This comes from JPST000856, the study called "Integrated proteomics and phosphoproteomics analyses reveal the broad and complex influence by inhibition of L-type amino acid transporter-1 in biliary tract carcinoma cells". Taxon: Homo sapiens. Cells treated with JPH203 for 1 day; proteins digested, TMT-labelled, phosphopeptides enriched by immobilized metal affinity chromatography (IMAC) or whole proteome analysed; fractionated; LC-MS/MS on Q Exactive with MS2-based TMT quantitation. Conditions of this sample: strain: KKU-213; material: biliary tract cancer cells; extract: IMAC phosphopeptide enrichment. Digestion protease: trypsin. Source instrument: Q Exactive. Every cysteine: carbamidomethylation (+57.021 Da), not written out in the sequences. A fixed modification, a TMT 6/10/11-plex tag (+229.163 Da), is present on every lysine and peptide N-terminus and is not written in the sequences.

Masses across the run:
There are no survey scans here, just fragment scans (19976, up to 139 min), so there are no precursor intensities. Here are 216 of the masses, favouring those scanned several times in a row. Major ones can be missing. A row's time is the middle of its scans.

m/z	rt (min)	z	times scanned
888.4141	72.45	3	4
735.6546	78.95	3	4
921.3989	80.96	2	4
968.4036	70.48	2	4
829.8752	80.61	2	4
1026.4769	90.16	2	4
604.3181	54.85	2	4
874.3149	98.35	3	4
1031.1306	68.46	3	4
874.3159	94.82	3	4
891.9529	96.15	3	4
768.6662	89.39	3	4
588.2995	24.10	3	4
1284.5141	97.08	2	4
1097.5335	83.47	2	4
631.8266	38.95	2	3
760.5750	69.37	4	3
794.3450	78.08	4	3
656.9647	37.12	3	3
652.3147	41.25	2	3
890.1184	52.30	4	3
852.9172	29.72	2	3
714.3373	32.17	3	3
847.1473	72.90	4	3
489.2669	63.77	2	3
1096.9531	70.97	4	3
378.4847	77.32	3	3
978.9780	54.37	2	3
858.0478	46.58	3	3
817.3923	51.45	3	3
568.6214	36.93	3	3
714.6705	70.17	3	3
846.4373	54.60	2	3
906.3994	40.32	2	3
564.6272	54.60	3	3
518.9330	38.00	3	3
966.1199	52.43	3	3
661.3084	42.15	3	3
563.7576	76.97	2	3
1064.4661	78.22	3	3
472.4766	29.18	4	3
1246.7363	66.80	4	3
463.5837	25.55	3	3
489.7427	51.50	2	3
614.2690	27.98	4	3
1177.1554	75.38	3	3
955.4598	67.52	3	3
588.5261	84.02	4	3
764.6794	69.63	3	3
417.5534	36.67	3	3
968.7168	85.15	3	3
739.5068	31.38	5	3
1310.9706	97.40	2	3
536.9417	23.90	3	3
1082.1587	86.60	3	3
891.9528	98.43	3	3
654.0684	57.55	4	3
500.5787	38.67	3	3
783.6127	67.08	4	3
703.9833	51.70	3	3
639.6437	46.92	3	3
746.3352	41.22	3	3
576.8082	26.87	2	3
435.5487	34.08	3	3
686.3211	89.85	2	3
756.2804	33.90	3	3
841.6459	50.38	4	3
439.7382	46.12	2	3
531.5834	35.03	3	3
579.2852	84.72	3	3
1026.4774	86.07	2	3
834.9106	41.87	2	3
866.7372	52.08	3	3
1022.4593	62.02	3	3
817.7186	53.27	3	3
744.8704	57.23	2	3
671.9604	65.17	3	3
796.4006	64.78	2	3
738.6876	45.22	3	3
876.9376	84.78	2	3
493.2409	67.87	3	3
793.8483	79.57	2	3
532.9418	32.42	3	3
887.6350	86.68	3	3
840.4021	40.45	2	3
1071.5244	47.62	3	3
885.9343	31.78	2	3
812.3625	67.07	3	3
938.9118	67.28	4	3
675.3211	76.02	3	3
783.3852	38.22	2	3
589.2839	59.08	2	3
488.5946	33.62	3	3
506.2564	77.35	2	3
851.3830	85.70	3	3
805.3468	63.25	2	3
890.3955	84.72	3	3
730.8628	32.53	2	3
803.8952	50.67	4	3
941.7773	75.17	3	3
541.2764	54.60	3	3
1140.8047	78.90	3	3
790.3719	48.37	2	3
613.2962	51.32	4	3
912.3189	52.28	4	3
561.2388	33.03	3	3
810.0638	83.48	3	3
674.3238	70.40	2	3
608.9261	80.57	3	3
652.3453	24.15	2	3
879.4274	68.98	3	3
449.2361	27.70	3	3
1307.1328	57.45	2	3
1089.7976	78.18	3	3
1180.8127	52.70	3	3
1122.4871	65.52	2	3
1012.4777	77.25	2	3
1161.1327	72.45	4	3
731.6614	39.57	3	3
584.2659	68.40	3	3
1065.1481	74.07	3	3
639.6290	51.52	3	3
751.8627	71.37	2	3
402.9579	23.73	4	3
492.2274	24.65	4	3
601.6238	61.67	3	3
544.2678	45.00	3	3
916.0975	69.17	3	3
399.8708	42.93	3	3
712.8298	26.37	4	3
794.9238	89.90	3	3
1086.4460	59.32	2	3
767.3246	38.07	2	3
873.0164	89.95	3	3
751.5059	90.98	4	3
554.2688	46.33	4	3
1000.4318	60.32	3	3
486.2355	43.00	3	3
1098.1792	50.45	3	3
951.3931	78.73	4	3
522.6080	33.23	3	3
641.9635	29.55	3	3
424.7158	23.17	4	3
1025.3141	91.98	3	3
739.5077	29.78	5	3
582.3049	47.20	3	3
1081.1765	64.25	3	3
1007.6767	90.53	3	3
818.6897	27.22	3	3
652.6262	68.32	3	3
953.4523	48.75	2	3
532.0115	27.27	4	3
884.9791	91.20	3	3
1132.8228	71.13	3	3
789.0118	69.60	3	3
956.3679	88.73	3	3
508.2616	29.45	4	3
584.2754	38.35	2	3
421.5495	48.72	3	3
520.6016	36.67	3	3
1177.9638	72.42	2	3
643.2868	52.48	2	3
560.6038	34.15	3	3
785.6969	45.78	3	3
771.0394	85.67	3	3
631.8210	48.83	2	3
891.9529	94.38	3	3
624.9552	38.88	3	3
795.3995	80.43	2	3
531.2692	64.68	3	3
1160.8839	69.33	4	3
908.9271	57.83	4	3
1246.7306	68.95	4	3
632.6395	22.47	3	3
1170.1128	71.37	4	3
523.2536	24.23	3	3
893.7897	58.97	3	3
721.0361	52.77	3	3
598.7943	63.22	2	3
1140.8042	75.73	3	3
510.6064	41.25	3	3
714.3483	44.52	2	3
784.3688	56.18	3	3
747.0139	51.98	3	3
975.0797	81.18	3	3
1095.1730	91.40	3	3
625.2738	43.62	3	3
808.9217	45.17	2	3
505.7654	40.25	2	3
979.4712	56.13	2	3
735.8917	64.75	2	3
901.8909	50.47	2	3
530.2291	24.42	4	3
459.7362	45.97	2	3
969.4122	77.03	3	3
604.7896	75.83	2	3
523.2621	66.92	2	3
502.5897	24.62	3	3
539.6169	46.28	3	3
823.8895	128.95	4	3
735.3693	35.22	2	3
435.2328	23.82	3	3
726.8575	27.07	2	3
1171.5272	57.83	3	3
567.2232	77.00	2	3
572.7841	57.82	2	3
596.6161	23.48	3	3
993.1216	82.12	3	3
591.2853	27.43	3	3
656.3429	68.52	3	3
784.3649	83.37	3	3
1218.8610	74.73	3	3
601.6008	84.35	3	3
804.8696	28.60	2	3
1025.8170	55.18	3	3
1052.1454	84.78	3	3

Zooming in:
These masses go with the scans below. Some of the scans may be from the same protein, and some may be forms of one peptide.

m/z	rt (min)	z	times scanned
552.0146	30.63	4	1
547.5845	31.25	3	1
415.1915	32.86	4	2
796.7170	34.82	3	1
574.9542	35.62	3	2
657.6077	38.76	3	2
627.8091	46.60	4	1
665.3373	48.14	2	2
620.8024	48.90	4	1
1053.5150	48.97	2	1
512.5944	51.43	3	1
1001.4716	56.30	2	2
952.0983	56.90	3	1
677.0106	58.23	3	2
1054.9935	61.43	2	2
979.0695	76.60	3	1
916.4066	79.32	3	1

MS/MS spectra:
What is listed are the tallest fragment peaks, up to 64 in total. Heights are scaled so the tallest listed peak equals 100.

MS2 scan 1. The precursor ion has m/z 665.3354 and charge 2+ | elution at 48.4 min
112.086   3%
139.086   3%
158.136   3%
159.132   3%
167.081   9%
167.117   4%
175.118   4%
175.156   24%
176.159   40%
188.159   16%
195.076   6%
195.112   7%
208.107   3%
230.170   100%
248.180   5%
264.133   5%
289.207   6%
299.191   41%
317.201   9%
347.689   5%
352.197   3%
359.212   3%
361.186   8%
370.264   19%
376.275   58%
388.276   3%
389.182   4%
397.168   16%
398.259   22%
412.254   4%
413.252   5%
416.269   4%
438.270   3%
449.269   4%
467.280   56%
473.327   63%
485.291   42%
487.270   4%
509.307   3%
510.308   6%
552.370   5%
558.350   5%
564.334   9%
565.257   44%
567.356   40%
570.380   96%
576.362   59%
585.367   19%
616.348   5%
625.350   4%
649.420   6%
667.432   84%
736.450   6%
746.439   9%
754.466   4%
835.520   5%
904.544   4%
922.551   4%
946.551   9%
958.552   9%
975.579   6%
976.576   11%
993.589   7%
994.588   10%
Top candidate: S[+79.9663]VS[+79.9663]PPPK
How sure: 99%
Ion assignments: 230.170 is tag ion | 570.380 is y3 | 667.432 is y4 | 473.327 is y2 | 376.275 is y1 | 565.257 is b3-H3PO4 | 398.259 is b2-H3PO4 | 397.168 is b1 | 736.450 is y5-H3PO4 | 649.420 is y4-H2O | 552.370 is y3-H2O | 616.348 is prec-H3PO4++ | 835.520 is y6-H3PO4

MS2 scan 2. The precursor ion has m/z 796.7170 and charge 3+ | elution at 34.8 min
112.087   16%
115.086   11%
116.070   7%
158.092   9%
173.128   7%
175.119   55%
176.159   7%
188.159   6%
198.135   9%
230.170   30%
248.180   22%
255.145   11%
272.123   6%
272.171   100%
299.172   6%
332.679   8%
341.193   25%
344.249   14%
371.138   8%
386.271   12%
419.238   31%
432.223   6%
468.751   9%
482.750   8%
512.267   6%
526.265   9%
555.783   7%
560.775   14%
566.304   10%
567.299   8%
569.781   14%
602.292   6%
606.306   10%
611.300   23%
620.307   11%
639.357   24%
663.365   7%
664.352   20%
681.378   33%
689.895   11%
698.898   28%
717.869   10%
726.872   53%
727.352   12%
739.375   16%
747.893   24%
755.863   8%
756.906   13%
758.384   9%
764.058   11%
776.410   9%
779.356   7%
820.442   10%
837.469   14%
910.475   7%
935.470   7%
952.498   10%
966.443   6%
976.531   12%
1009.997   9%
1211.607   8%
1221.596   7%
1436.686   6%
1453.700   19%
Top candidate: RSSSESTSSTVN[+0.9840]GVPS[+79.9663]RSPR
How sure: 90%
Ion assignments: 272.171 is y2 | 175.119 is y1 | 681.378 is y6-H3PO4 | 419.238 is y8-H3PO4++ | 230.170 is tag ion | 341.193 is y3-H2O | 611.300 is b10-H2O++ | 1453.700 is b12 | 112.087 is immonium R-NH3 | 837.469 is y8-H3PO4 | 560.775 is b9-H2O++ | 569.781 is b9++ | 727.352 is b12++ | 386.271 is b1 | 255.145 is y2-NH3 | 620.307 is b10++ | 764.058 is prec-H3PO4+++ | 952.498 is y9-H3PO4 | 526.265 is b8++ | 1009.997 is b18-H3PO4++ | 158.092 is y1-NH3 | 776.410 is b5 | 755.863 is b13++ | 482.750 is b7++ | 779.356 is y6 | 1221.596 is b10-H2O | 432.223 is b6++ | 272.123 is internal VN[+0.9840]G

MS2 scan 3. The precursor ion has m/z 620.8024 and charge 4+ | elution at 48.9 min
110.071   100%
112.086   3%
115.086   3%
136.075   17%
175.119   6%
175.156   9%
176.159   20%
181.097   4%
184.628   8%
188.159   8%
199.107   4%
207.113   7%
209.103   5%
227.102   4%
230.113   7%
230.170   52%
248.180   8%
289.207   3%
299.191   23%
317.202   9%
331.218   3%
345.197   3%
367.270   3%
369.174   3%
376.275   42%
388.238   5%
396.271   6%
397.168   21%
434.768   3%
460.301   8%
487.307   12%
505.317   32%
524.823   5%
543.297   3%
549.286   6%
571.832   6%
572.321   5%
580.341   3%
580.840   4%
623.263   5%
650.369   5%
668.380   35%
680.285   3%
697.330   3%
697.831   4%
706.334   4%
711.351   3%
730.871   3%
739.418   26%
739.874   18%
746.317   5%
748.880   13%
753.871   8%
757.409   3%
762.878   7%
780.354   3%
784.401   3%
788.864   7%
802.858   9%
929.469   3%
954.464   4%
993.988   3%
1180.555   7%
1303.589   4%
Top candidate: S[+79.9663]PEGEQEDRPGLHAYEK
How sure: 99%
Ion assignments: 110.071 is immonium H | 230.170 is tag ion | 376.275 is y1 | 668.380 is y3 | 505.317 is y2 | 739.418 is y4 | 397.168 is b1 | 136.075 is immonium Y | 487.307 is y2-H2O | 802.858 is b12++ | 753.871 is b12-H3PO4++ | 572.321 is y8++ | 746.317 is b11++ | 209.103 is internal HA | 623.263 is b3 | 650.369 is y9++ | 199.107 is internal PE-CO | 227.102 is internal PE | 697.831 is b11-H3PO4++ 13C | 680.285 is b4 | 993.988 is y15++ | 697.330 is b11-H3PO4++ | 369.174 is a1 | 112.086 is immonium R-NH3 | 929.469 is y14++ | 711.351 is b5-H3PO4

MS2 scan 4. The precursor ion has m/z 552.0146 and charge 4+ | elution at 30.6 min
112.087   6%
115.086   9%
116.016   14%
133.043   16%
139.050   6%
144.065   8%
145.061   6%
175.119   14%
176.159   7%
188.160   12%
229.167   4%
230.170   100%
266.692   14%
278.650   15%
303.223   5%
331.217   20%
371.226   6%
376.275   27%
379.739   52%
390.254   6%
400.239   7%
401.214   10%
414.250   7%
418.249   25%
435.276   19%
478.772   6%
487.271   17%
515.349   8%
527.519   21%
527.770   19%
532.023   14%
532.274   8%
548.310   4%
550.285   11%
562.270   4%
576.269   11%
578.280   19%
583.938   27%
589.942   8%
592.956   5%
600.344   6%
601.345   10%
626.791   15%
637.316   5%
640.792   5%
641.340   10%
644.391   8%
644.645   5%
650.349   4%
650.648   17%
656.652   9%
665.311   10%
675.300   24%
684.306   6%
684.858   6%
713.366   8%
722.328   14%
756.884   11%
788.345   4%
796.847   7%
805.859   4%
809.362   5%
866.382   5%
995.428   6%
Top candidate: TSCSGSGERES[+79.9663]PERK
How sure: 99%
Ion assignments: 230.170 is tag ion | 379.739 is y4++ | 376.275 is y1 | 418.249 is b2 | 675.300 is b11-H3PO4++ | 527.519 is prec-H3PO4++++ | 331.217 is b1 | 578.280 is b3 | 527.770 is prec-H3PO4++++ 13C | 133.043 is immonium C(cam) | 266.692 is y2++ | 722.328 is b5 | 550.285 is a3 | 576.269 is b9++ | 665.311 is b4 | 644.391 is y3-NH3 | 515.349 is y2-NH3 | 400.239 is b2-H2O | 414.250 is y5-H3PO4++ | 478.772 is y6-H3PO4++ | 112.087 is immonium R-NH3 | 371.226 is y4-NH3++ | 390.254 is a2 | 145.061 is internal SG | 995.428 is b8 | 809.362 is b6 | 303.223 is a1 | 637.316 is a4 | 866.382 is b7 | 640.792 is b10++ | 788.345 is b13-H3PO4++

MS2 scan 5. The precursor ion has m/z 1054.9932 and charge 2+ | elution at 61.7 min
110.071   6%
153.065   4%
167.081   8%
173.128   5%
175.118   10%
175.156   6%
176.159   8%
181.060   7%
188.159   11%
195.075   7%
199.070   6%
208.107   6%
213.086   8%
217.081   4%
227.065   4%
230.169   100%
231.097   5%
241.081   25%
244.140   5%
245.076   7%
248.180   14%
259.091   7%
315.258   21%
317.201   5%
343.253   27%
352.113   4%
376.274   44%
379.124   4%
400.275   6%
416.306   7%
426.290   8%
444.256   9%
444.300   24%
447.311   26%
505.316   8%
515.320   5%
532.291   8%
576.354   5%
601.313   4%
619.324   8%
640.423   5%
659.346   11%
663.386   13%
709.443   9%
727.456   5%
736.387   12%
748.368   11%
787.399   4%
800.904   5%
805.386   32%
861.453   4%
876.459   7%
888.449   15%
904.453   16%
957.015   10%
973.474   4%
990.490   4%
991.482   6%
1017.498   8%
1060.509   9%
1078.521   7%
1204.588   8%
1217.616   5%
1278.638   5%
Top candidate: LTPVS[+79.9663]PESS[+79.9663]STEEK
How sure: 20%
Other possibilities: LTPVS[+79.9663]PES[+79.9663]SSTEEK [20%]; LTPVS[+79.9663]PESSS[+79.9663]TEEK [15%]; LTPVS[+79.9663]PESSST[+79.9663]EEK [10%]
Ion assignments (first sequence): 230.169 is tag ion | 376.274 is y1 | 343.253 is b1 | 444.300 is b2 | 315.258 is a1 | 709.443 is b5-H3PO4 | 1204.588 is y9-H3PO4 | 505.316 is y2 | 426.290 is b2-H2O | 416.306 is a2 | 640.423 is b4

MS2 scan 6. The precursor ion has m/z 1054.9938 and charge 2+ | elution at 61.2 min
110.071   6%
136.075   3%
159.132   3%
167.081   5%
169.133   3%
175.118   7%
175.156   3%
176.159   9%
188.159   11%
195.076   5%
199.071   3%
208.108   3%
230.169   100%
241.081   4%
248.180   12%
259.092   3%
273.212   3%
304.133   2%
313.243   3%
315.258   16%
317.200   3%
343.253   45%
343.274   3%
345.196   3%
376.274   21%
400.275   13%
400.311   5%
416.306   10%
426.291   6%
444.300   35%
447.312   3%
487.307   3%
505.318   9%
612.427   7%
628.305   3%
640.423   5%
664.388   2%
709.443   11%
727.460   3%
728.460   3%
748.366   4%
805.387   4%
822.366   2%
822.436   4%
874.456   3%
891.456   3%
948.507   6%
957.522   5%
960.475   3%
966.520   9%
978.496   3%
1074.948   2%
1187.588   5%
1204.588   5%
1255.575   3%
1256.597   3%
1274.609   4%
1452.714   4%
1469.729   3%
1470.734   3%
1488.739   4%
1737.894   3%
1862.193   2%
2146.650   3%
Top candidate: LTPVS[+79.9663]PESS[+79.9663]STEEK
How sure: 65%
Other possibilities: LTPVS[+79.9663]PES[+79.9663]SSTEEK [25%]
Ion assignments (first sequence): 230.169 is tag ion | 343.253 is b1 | 444.300 is b2 | 376.274 is y1 | 315.258 is a1 | 709.443 is b5-H3PO4 | 416.306 is a2 | 505.318 is y2 | 612.427 is a4 | 426.291 is b2-H2O | 640.423 is b4 | 1204.588 is y9-H3PO4 | 822.436 is y5 | 978.496 is y7-H3PO4 | 891.456 is y6-H3PO4 | 487.307 is y2-H2O

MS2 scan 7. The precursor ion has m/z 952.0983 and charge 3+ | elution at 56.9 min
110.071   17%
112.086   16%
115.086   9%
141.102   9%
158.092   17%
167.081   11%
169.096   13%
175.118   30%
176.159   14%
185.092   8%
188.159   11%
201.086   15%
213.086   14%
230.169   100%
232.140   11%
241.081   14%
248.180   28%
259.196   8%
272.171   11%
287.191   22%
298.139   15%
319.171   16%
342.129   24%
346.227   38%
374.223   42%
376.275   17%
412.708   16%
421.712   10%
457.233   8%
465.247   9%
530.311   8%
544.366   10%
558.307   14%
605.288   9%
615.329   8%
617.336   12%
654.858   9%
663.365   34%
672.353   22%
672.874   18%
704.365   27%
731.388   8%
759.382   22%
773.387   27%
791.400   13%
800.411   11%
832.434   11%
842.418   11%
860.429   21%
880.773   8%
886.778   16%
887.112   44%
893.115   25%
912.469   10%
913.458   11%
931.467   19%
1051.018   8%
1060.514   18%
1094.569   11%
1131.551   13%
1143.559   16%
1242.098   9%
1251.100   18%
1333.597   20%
Top candidate: GSPSGGSTAEASDTLS[+79.9663]IRS[+79.9663]SGQLSGR
How sure: 80%
Other possibilities: GSPSGGSTAEASDTLS[+79.9663]IRSS[+79.9663]GQLSGR [5%]; GSPSGGSTAEASDT[+79.9663]LSIRS[+79.9663]SGQLSGR [5%]
Ion assignments (first sequence): 230.169 is tag ion | 374.223 is b2 | 346.227 is a2 | 175.118 is y1 | 704.365 is y7 | 773.387 is y8-H3PO4 | 287.191 is b1 | 759.382 is b7 | 672.353 is b6 | 860.429 is b8 | 1333.597 is b13 | 931.467 is b9 | 1060.514 is b10 | 158.092 is y1-NH3 | 112.086 is immonium R-NH3 | 319.171 is y3 | 201.086 is internal AE | 558.307 is b4 | 1131.551 is b11 | 617.336 is y6 | 913.458 is b9-H2O | 842.418 is b8-H2O | 832.434 is a8 | 232.140 is y2 | 167.081 is internal SP-H2O | 605.288 is y11-H3PO4++ | 465.247 is y9-H3PO4++ | 259.196 is a1 | 731.388 is a7 | 530.311 is a4 | 185.092 is internal SP | 615.329 is b5

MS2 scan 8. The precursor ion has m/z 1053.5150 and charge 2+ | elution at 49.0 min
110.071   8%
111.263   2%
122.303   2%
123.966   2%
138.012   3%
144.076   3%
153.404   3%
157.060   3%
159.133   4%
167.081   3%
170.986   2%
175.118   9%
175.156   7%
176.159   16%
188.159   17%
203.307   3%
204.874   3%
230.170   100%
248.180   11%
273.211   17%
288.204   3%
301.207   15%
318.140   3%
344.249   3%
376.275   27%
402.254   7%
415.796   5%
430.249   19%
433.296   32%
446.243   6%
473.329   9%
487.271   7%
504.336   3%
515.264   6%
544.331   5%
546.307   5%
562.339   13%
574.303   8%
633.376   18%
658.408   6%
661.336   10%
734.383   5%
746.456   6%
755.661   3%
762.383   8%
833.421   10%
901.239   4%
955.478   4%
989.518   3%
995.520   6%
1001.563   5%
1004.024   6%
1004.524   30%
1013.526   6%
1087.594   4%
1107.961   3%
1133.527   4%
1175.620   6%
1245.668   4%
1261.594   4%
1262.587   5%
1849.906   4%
Top candidate: AEGSSTASSGS[+79.9663]QLAEGK at M+1
How sure: 45%
Other possibilities: AEGSSTASS[+79.9663]GSQLAEGK at M+1 [40%]; AEGSSTAS[+79.9663]SGSQLAEGK at M+1 [15%]
Ion assignments (first sequence): 230.170 is tag ion | 433.296 is y2 | 1004.524 is prec-H3PO4++ 13C | 376.275 is y1 | 430.249 is b2 | 633.376 is y4 | 273.211 is a1 | 301.207 is b1 | 562.339 is y3 | 833.421 is b7 | 661.336 is b5 | 574.303 is b4 | 762.383 is b6 | 402.254 is a2 | 487.271 is b3 | 746.456 is y5 | 1004.024 is prec-H3PO4++ | 546.307 is a4 | 734.383 is a6 | 1262.587 is b12-H3PO4 13C | 544.331 is y3-H2O | 1133.527 is b11-H3PO4 | 1261.594 is b12-H3PO4 | 1245.668 is y11-H3PO4 | 1087.594 is y9-H3PO4

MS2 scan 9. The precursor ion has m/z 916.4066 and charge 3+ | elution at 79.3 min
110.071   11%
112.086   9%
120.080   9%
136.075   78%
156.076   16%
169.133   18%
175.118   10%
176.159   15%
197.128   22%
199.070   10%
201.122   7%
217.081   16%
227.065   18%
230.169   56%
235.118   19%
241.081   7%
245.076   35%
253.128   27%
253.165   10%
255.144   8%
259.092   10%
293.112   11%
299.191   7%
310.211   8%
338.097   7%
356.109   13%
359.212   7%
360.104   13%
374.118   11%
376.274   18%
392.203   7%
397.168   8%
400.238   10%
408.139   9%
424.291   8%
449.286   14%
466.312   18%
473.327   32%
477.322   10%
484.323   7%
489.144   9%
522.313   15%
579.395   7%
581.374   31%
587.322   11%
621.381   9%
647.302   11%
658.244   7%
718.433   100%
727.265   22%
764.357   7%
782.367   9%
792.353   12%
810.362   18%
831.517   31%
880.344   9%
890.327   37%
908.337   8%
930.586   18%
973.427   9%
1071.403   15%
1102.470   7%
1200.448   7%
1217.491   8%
Top candidate: S[+79.9663]TCSYYEDEDEEVLPVLRPH
How sure: 98%
Ion assignments: 718.433 is y6 | 136.075 is immonium Y | 230.169 is tag ion | 890.327 is b5-H2O | 245.076 is internal ED | 831.517 is y7 | 253.128 is y2 | 727.265 is b4-H2O | 197.128 is internal PV | 235.118 is y2-H2O | 169.133 is internal PV-CO | 466.312 is internal PVLR | 810.362 is b5-H3PO4 | 227.065 is internal ED-H2O | 930.586 is y8 | 156.076 is y1 | 217.081 is internal ED-CO | 1071.403 is b6 | 522.313 is y4 | 360.104 is internal DED | 356.109 is internal EDE-H2O | 293.112 is internal YE | 110.071 is immonium H | 374.118 is internal EDE | 647.302 is b4-H3PO4 | 259.092 is internal EE | 400.238 is b2-H3PO4 | 880.344 is a5 | 112.086 is immonium R-NH3 | 408.139 is internal YED | 489.144 is internal EDED | 973.427 is b6-H3PO4 | 621.381 is y5 | 310.211 is internal VLP | 397.168 is b1 | 908.337 is b5 | 1217.491 is b8-H3PO4 | 1200.448 is b7 | 658.244 is b3 | 392.203 is y3-NH3 | 241.081 is internal EE-H2O | 1102.470 is b7-H3PO4

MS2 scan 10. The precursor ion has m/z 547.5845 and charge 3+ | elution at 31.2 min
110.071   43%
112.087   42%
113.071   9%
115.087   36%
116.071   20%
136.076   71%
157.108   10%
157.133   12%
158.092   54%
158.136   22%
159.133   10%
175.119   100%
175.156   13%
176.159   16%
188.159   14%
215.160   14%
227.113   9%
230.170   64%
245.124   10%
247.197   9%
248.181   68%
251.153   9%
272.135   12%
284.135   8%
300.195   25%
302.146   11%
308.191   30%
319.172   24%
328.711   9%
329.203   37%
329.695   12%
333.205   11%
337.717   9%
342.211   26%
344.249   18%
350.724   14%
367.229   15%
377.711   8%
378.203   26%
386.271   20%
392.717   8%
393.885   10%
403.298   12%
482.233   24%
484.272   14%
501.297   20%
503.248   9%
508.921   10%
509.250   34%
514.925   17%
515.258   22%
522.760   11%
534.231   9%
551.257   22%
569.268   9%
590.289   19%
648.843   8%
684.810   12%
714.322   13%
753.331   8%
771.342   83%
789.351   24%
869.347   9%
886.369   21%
Top candidate: RDRDGYS[+79.9663]YGSR
How sure: 99%
Ion assignments: 175.119 is y1 | 771.342 is y7-H3PO4 | 136.076 is immonium Y | 230.170 is tag ion | 158.092 is y1-NH3 | 112.087 is immonium R-NH3 | 329.203 is b3++ | 378.203 is b4-NH3++ | 319.172 is y3 | 482.233 is y4 | 515.258 is prec-H3PO4+++ 13C | 551.257 is y5-H3PO4 | 886.369 is y8-H3PO4 | 386.271 is b1 | 501.297 is b2 | 514.925 is prec-H3PO4+++ | 484.272 is b2-NH3 | 714.322 is y6-H3PO4 | 272.135 is internal DR | 302.146 is y3-NH3 | 157.108 is y1-H2O | 245.124 is y2-NH3 | 251.153 is b2++ | 377.711 is b4-H2O++

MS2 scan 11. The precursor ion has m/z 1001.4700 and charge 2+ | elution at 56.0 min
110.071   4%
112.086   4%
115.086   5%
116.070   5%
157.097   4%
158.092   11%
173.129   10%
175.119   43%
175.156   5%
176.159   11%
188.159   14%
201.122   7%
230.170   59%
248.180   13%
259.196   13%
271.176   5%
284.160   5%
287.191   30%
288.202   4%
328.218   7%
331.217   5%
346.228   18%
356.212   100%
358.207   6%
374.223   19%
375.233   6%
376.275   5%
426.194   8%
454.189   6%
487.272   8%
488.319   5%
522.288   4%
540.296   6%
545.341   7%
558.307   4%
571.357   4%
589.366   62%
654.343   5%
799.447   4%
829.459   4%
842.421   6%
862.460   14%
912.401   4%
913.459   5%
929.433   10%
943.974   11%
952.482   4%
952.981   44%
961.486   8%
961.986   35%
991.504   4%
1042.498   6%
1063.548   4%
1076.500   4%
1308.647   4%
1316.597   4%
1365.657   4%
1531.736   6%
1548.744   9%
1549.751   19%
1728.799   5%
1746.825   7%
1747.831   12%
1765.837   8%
Top candidate: GS[+79.9663]PSGGSTAEASDTLSIR
How sure: 90%
Ion assignments: 356.212 is b2-H3PO4 | 589.366 is y5 | 230.170 is tag ion | 175.119 is y1 | 287.191 is b1 | 862.460 is y8 | 259.196 is a1 | 158.092 is y1-NH3 | 173.129 is internal LS-CO | 1548.744 is y16 | 426.194 is a2 | 201.122 is internal LS | 358.207 is y3-NH3 | 375.233 is y3 | 842.421 is b8-H3PO4 | 454.189 is b2 | 540.296 is b4-H3PO4 | 1042.498 is b10-H3PO4 | 913.459 is b9-H3PO4 | 488.319 is y4 | 271.176 is y2-NH3 | 654.343 is b6-H3PO4 | 952.482 is prec-H3PO4++ | 571.357 is y5-H2O | 288.202 is y2 | 112.086 is immonium R-NH3 | 991.504 is y9

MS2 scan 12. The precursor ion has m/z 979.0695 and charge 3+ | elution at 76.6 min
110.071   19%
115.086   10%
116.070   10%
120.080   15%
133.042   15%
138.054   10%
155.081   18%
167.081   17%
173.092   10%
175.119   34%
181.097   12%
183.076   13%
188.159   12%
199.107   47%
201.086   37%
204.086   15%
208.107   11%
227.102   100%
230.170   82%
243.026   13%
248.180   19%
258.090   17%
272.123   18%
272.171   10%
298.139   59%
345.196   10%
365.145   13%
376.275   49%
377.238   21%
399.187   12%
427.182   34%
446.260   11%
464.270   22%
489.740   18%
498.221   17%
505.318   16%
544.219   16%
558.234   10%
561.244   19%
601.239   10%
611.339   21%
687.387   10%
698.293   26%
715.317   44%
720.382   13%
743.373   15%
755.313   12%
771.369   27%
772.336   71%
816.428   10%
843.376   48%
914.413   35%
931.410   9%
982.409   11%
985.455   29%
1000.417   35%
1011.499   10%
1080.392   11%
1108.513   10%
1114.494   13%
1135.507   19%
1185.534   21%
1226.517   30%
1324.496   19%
Top candidate: FSFCCS[+79.9663]PEPEAEAEAAAGPGPCER
How sure: 99%
Ion assignments: 227.102 is internal PE | 230.170 is tag ion | 772.336 is y7 | 298.139 is internal PEA | 843.376 is y8 | 199.107 is internal PE-CO | 715.317 is y6 | 201.086 is internal EA | 914.413 is y9 | 1000.417 is b6-H3PO4 | 427.182 is internal EPEA | 175.119 is y1 | 1226.517 is b8-H3PO4 | 985.455 is y10 | 771.369 is b4 | 698.293 is y6-NH3 | 464.270 is b2 | 377.238 is b1 | 611.339 is b3 | 1185.534 is y12 | 1324.496 is b8 | 561.244 is y4 | 272.123 is y4-H2O++ | 155.081 is internal GP | 258.090 is internal PC | 498.221 is internal PEAEA | 544.219 is y4-NH3 | 133.042 is immonium C(cam) | 743.373 is a4 | 120.080 is immonium F | 183.076 is internal EA-H2O | 1114.494 is y11 | 755.313 is y7-NH3 | 1080.392 is b6-H2O | 446.260 is b2-H2O | 601.239 is y5-NH3 | 173.092 is internal EA-CO

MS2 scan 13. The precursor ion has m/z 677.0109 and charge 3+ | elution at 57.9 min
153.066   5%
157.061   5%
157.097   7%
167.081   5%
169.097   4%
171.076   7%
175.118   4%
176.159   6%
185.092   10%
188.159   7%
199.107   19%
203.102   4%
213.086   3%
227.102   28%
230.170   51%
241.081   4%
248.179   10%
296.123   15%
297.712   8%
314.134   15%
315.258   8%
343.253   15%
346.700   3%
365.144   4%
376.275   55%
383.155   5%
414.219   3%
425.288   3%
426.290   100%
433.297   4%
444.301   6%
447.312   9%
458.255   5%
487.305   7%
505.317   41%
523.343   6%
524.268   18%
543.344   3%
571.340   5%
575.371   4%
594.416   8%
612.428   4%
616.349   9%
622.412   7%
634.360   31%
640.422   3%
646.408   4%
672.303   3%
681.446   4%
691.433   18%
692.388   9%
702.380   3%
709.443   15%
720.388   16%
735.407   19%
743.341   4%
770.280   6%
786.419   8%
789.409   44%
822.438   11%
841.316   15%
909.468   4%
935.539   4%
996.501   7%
Top candidate: LT[+79.9663]PVSPESSSTEEK
How sure: 99%
Ion assignments: 426.290 is b2-H3PO4 | 376.275 is y1 | 230.170 is tag ion | 789.409 is b5-H2O | 505.317 is y2 | 634.360 is y3 | 227.102 is internal PE | 199.107 is internal PE-CO | 735.407 is y4 | 524.268 is b2 | 720.388 is b4 | 314.134 is internal SPE | 709.443 is b5-H3PO4 | 296.123 is internal SPE-H2O | 343.253 is b1 | 822.438 is y5 | 185.092 is internal SP | 616.349 is y3-H2O | 692.388 is a4 | 315.258 is a1 | 996.501 is y7 | 487.305 is y2-H2O | 622.412 is b4-H3PO4 | 157.097 is internal SP-CO | 523.343 is b3-H3PO4 | 167.081 is internal SP-H2O | 909.468 is y6 | 935.539 is b7-H3PO4 | 702.380 is b4-H2O

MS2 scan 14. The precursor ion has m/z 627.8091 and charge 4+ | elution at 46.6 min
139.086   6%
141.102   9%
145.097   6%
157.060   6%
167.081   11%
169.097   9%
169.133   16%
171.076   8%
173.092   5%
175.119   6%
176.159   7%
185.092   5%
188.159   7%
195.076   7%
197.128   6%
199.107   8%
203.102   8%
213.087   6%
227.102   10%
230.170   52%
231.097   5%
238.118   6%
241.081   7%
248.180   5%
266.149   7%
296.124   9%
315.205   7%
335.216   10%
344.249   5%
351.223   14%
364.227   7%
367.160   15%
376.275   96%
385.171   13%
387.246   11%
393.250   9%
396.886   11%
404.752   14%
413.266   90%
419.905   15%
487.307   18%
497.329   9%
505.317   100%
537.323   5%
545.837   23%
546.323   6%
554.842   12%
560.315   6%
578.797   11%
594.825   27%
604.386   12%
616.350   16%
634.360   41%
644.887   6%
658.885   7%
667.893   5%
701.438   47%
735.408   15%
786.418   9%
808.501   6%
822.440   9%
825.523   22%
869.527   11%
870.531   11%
Compared with scan 13, the neutral mass is about 479.20 Da heavier. The peaks in common include scan 13's y1, y2, y3, y4 and y5.
Top candidate: RSRLT[+79.9663]PVS[+79.9663]PESSSTEEK
How sure: 60%
Other possibilities: RSRLT[+79.9663]PVSPES[+79.9663]SSTEEK [15%]; RSRLT[+79.9663]PVSPESS[+79.9663]STEEK [15%]
Ion assignments (first sequence): 505.317 is y2 | 376.275 is y1 | 413.266 is b5-H3PO4++ | 230.170 is tag ion | 634.360 is y3 | 594.825 is b8-H3PO4++ | 825.523 is b5-H3PO4 | 487.307 is y2-H2O | 169.133 is internal PV-CO | 616.350 is y3-H2O | 735.408 is y4 | 227.102 is internal PE | 822.440 is y5 | 203.102 is internal TE-CO | 199.107 is internal PE-CO | 315.205 is b3++ | 213.087 is internal TE-H2O | 560.315 is b7++ | 197.128 is internal PV | 231.097 is internal TE

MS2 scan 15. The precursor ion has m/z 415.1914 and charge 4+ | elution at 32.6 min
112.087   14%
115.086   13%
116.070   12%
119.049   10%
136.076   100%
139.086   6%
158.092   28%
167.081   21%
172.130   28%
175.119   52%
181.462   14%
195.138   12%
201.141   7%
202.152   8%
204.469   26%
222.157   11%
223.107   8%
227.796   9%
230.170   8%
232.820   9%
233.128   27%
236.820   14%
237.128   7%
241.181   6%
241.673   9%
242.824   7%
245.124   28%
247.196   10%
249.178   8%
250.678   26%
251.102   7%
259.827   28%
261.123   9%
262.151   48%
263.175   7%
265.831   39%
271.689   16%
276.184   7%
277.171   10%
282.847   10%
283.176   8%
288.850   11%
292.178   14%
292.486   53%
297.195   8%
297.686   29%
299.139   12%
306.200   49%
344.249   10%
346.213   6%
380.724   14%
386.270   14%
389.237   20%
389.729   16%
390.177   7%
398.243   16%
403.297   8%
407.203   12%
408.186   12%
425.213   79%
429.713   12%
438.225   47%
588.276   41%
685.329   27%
Top candidate: RRS[+79.9663]PS[+79.9663]PYYSR
How sure: 99%
Ion assignments: 136.076 is immonium Y | 425.213 is y3 | 175.119 is y1 | 306.200 is b3-H3PO4++ | 262.151 is y2 | 438.225 is b5-H3PO4++ | 588.276 is y4 | 158.092 is y1-NH3 | 245.124 is y2-NH3 | 685.329 is y5 | 233.128 is internal PY-CO | 271.689 is b2++ | 112.087 is immonium R-NH3 | 386.270 is b1 | 181.462 is b2+++ | 408.186 is y3-NH3 | 407.203 is y3-H2O | 261.123 is internal PY | 223.107 is internal YS-CO | 230.170 is tag ion | 251.102 is internal YS | 237.128 is b3+++ | 263.175 is b2-NH3++

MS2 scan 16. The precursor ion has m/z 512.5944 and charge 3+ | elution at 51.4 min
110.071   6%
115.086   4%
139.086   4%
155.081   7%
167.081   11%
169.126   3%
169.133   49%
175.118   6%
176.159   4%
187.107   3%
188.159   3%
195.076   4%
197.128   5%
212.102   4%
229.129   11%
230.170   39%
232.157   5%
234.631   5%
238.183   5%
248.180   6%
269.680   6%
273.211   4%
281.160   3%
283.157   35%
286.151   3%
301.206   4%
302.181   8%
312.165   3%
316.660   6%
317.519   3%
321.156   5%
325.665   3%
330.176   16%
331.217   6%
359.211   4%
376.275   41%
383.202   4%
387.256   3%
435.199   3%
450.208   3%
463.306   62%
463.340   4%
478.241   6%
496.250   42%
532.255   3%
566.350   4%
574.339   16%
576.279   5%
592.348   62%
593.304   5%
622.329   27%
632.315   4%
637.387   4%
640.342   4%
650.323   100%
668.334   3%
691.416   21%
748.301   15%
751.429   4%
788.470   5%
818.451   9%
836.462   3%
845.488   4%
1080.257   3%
Top candidate: unidentified

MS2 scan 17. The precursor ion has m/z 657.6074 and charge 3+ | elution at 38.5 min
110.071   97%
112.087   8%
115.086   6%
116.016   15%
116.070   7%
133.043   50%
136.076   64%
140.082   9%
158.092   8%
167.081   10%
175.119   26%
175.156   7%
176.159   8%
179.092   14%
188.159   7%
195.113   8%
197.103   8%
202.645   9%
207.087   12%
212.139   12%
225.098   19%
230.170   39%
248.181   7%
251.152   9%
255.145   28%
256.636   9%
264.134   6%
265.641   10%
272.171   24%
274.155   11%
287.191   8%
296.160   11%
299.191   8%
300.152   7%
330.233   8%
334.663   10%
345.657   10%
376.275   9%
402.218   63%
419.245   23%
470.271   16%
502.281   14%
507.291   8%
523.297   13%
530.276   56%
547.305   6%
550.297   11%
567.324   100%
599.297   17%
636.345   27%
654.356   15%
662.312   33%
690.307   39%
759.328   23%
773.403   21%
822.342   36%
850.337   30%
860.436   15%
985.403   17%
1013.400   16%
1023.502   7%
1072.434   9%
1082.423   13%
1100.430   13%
Top candidate: GDQCCYSHS[+79.9663]PPTPR
How sure: 95%
Ion assignments: 567.324 is y5 | 110.071 is immonium H | 136.076 is immonium Y | 402.218 is b2 | 530.276 is b3 | 133.043 is immonium C(cam) | 690.307 is b4 | 230.170 is tag ion | 822.342 is a5 | 662.312 is a4 | 850.337 is b5 | 255.145 is y2-NH3 | 636.345 is y6-H3PO4 | 175.119 is y1 | 272.171 is y2 | 773.403 is y7-H3PO4 | 225.098 is internal SH | 985.403 is a6 | 470.271 is y4 | 1013.400 is b6 | 860.436 is y8-H3PO4 | 502.281 is a3 | 1100.430 is b7 | 1082.423 is b7-H2O | 207.087 is internal SH-H2O | 296.160 is internal PPT | 550.297 is y5-NH3 | 1072.434 is a7 | 287.191 is b1 | 197.103 is internal SH-CO | 112.087 is immonium R-NH3 | 158.092 is y1-NH3 | 195.113 is internal PP | 1023.502 is y9-H3PO4

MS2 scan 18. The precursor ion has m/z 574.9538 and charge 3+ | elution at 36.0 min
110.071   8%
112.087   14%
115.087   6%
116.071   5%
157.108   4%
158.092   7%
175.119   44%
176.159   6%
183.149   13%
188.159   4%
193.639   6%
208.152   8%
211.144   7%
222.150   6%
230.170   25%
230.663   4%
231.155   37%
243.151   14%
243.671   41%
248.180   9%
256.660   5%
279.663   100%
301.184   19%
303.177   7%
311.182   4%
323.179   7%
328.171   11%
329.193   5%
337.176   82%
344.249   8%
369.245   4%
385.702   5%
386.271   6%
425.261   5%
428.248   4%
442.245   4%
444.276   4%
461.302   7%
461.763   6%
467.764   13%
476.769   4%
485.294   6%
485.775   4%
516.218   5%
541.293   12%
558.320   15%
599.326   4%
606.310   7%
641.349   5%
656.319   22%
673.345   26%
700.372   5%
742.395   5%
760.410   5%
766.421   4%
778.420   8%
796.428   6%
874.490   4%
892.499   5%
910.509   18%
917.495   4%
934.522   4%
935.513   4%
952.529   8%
Top candidate: RGDRTIY[+79.9663]DYVR
How sure: 45%
Other possibilities: RGDRTIYDY[+79.9663]VR [25%]; RGDRT[+79.9663]IYDYVR [10%]
Ion assignments (first sequence): 279.663 is b3++ | 175.119 is y1 | 230.170 is tag ion | 558.320 is b3 | 112.087 is immonium R-NH3 | 541.293 is b3-NH3 | 158.092 is y1-NH3 | 193.639 is b1++ | 222.150 is b2++ | 386.271 is b1 | 157.108 is y1-H2O

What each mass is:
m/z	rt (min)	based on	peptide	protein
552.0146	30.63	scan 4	TSCSGSGERES[+79.9663]PERK	ANKZF1
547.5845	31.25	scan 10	RDRDGYS[+79.9663]YGSR	SRSF6
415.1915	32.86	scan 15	RRS[+79.9663]PS[+79.9663]PYYSR	TRA2A (or a close relative)
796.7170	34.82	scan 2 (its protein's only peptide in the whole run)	RSSSESTSSTVN[+0.9840]GVPS[+79.9663]RSPR	ASH1L (rests on one peptide)
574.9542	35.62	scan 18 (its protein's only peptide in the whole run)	RGDRTIY[+79.9663]DYVR (only a guess)	AREL1, if the peptide is right (rests on one peptide)
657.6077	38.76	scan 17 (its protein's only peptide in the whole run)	GDQCCYSHS[+79.9663]PPTPR	TRMT1 (rests on one peptide)
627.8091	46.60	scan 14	RSRLT[+79.9663]PVS[+79.9663]PESSSTEEK (site uncertain)	SQSTM1
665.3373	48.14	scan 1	S[+79.9663]VS[+79.9663]PPPK	SRSF6
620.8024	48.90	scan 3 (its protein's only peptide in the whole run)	S[+79.9663]PEGEQEDRPGLHAYEK	LSP1 (rests on one peptide)
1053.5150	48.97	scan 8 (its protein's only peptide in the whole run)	AEGSSTASSGS[+79.9663]QLAEGK at M+1 (site uncertain)	FAM120A (rests on one peptide)
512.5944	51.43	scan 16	unknown	-
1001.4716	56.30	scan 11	GS[+79.9663]PSGGSTAEASDTLSIR	NHSL3
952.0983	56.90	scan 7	GSPSGGSTAEASDTLS[+79.9663]IRS[+79.9663]SGQLSGR (site uncertain)	NHSL3
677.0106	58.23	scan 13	LT[+79.9663]PVSPESSSTEEK	SQSTM1
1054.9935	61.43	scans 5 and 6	LTPVS[+79.9663]PESS[+79.9663]STEEK (site uncertain)	SQSTM1
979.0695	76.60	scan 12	FSFCCS[+79.9663]PEPEAEAEAAAGPGPCER	SQSTM1
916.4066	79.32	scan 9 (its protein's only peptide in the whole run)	S[+79.9663]TCSYYEDEDEEVLPVLRPH	NCOA7 (rests on one peptide)

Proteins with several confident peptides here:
- Scans 1 and 10: 2 peptides of Serine/arginine-rich splicing factor 6 (SRSF6, Q13247). These scans cover residues 75-85 and 314-320 of its 344 residues.
- Scans 6, 12, 13 and 14: 3 peptides of Sequestosome-1 (SQSTM1, Q13501). These scans cover residues 23-46 and 265-281 of its 440 residues. Scan 5 may belong here too.
- Scans 7 and 11: 2 peptides of NHS-like protein 3 (NHSL3, Q9P206). These scans cover residues 403-428 of its 1035 residues.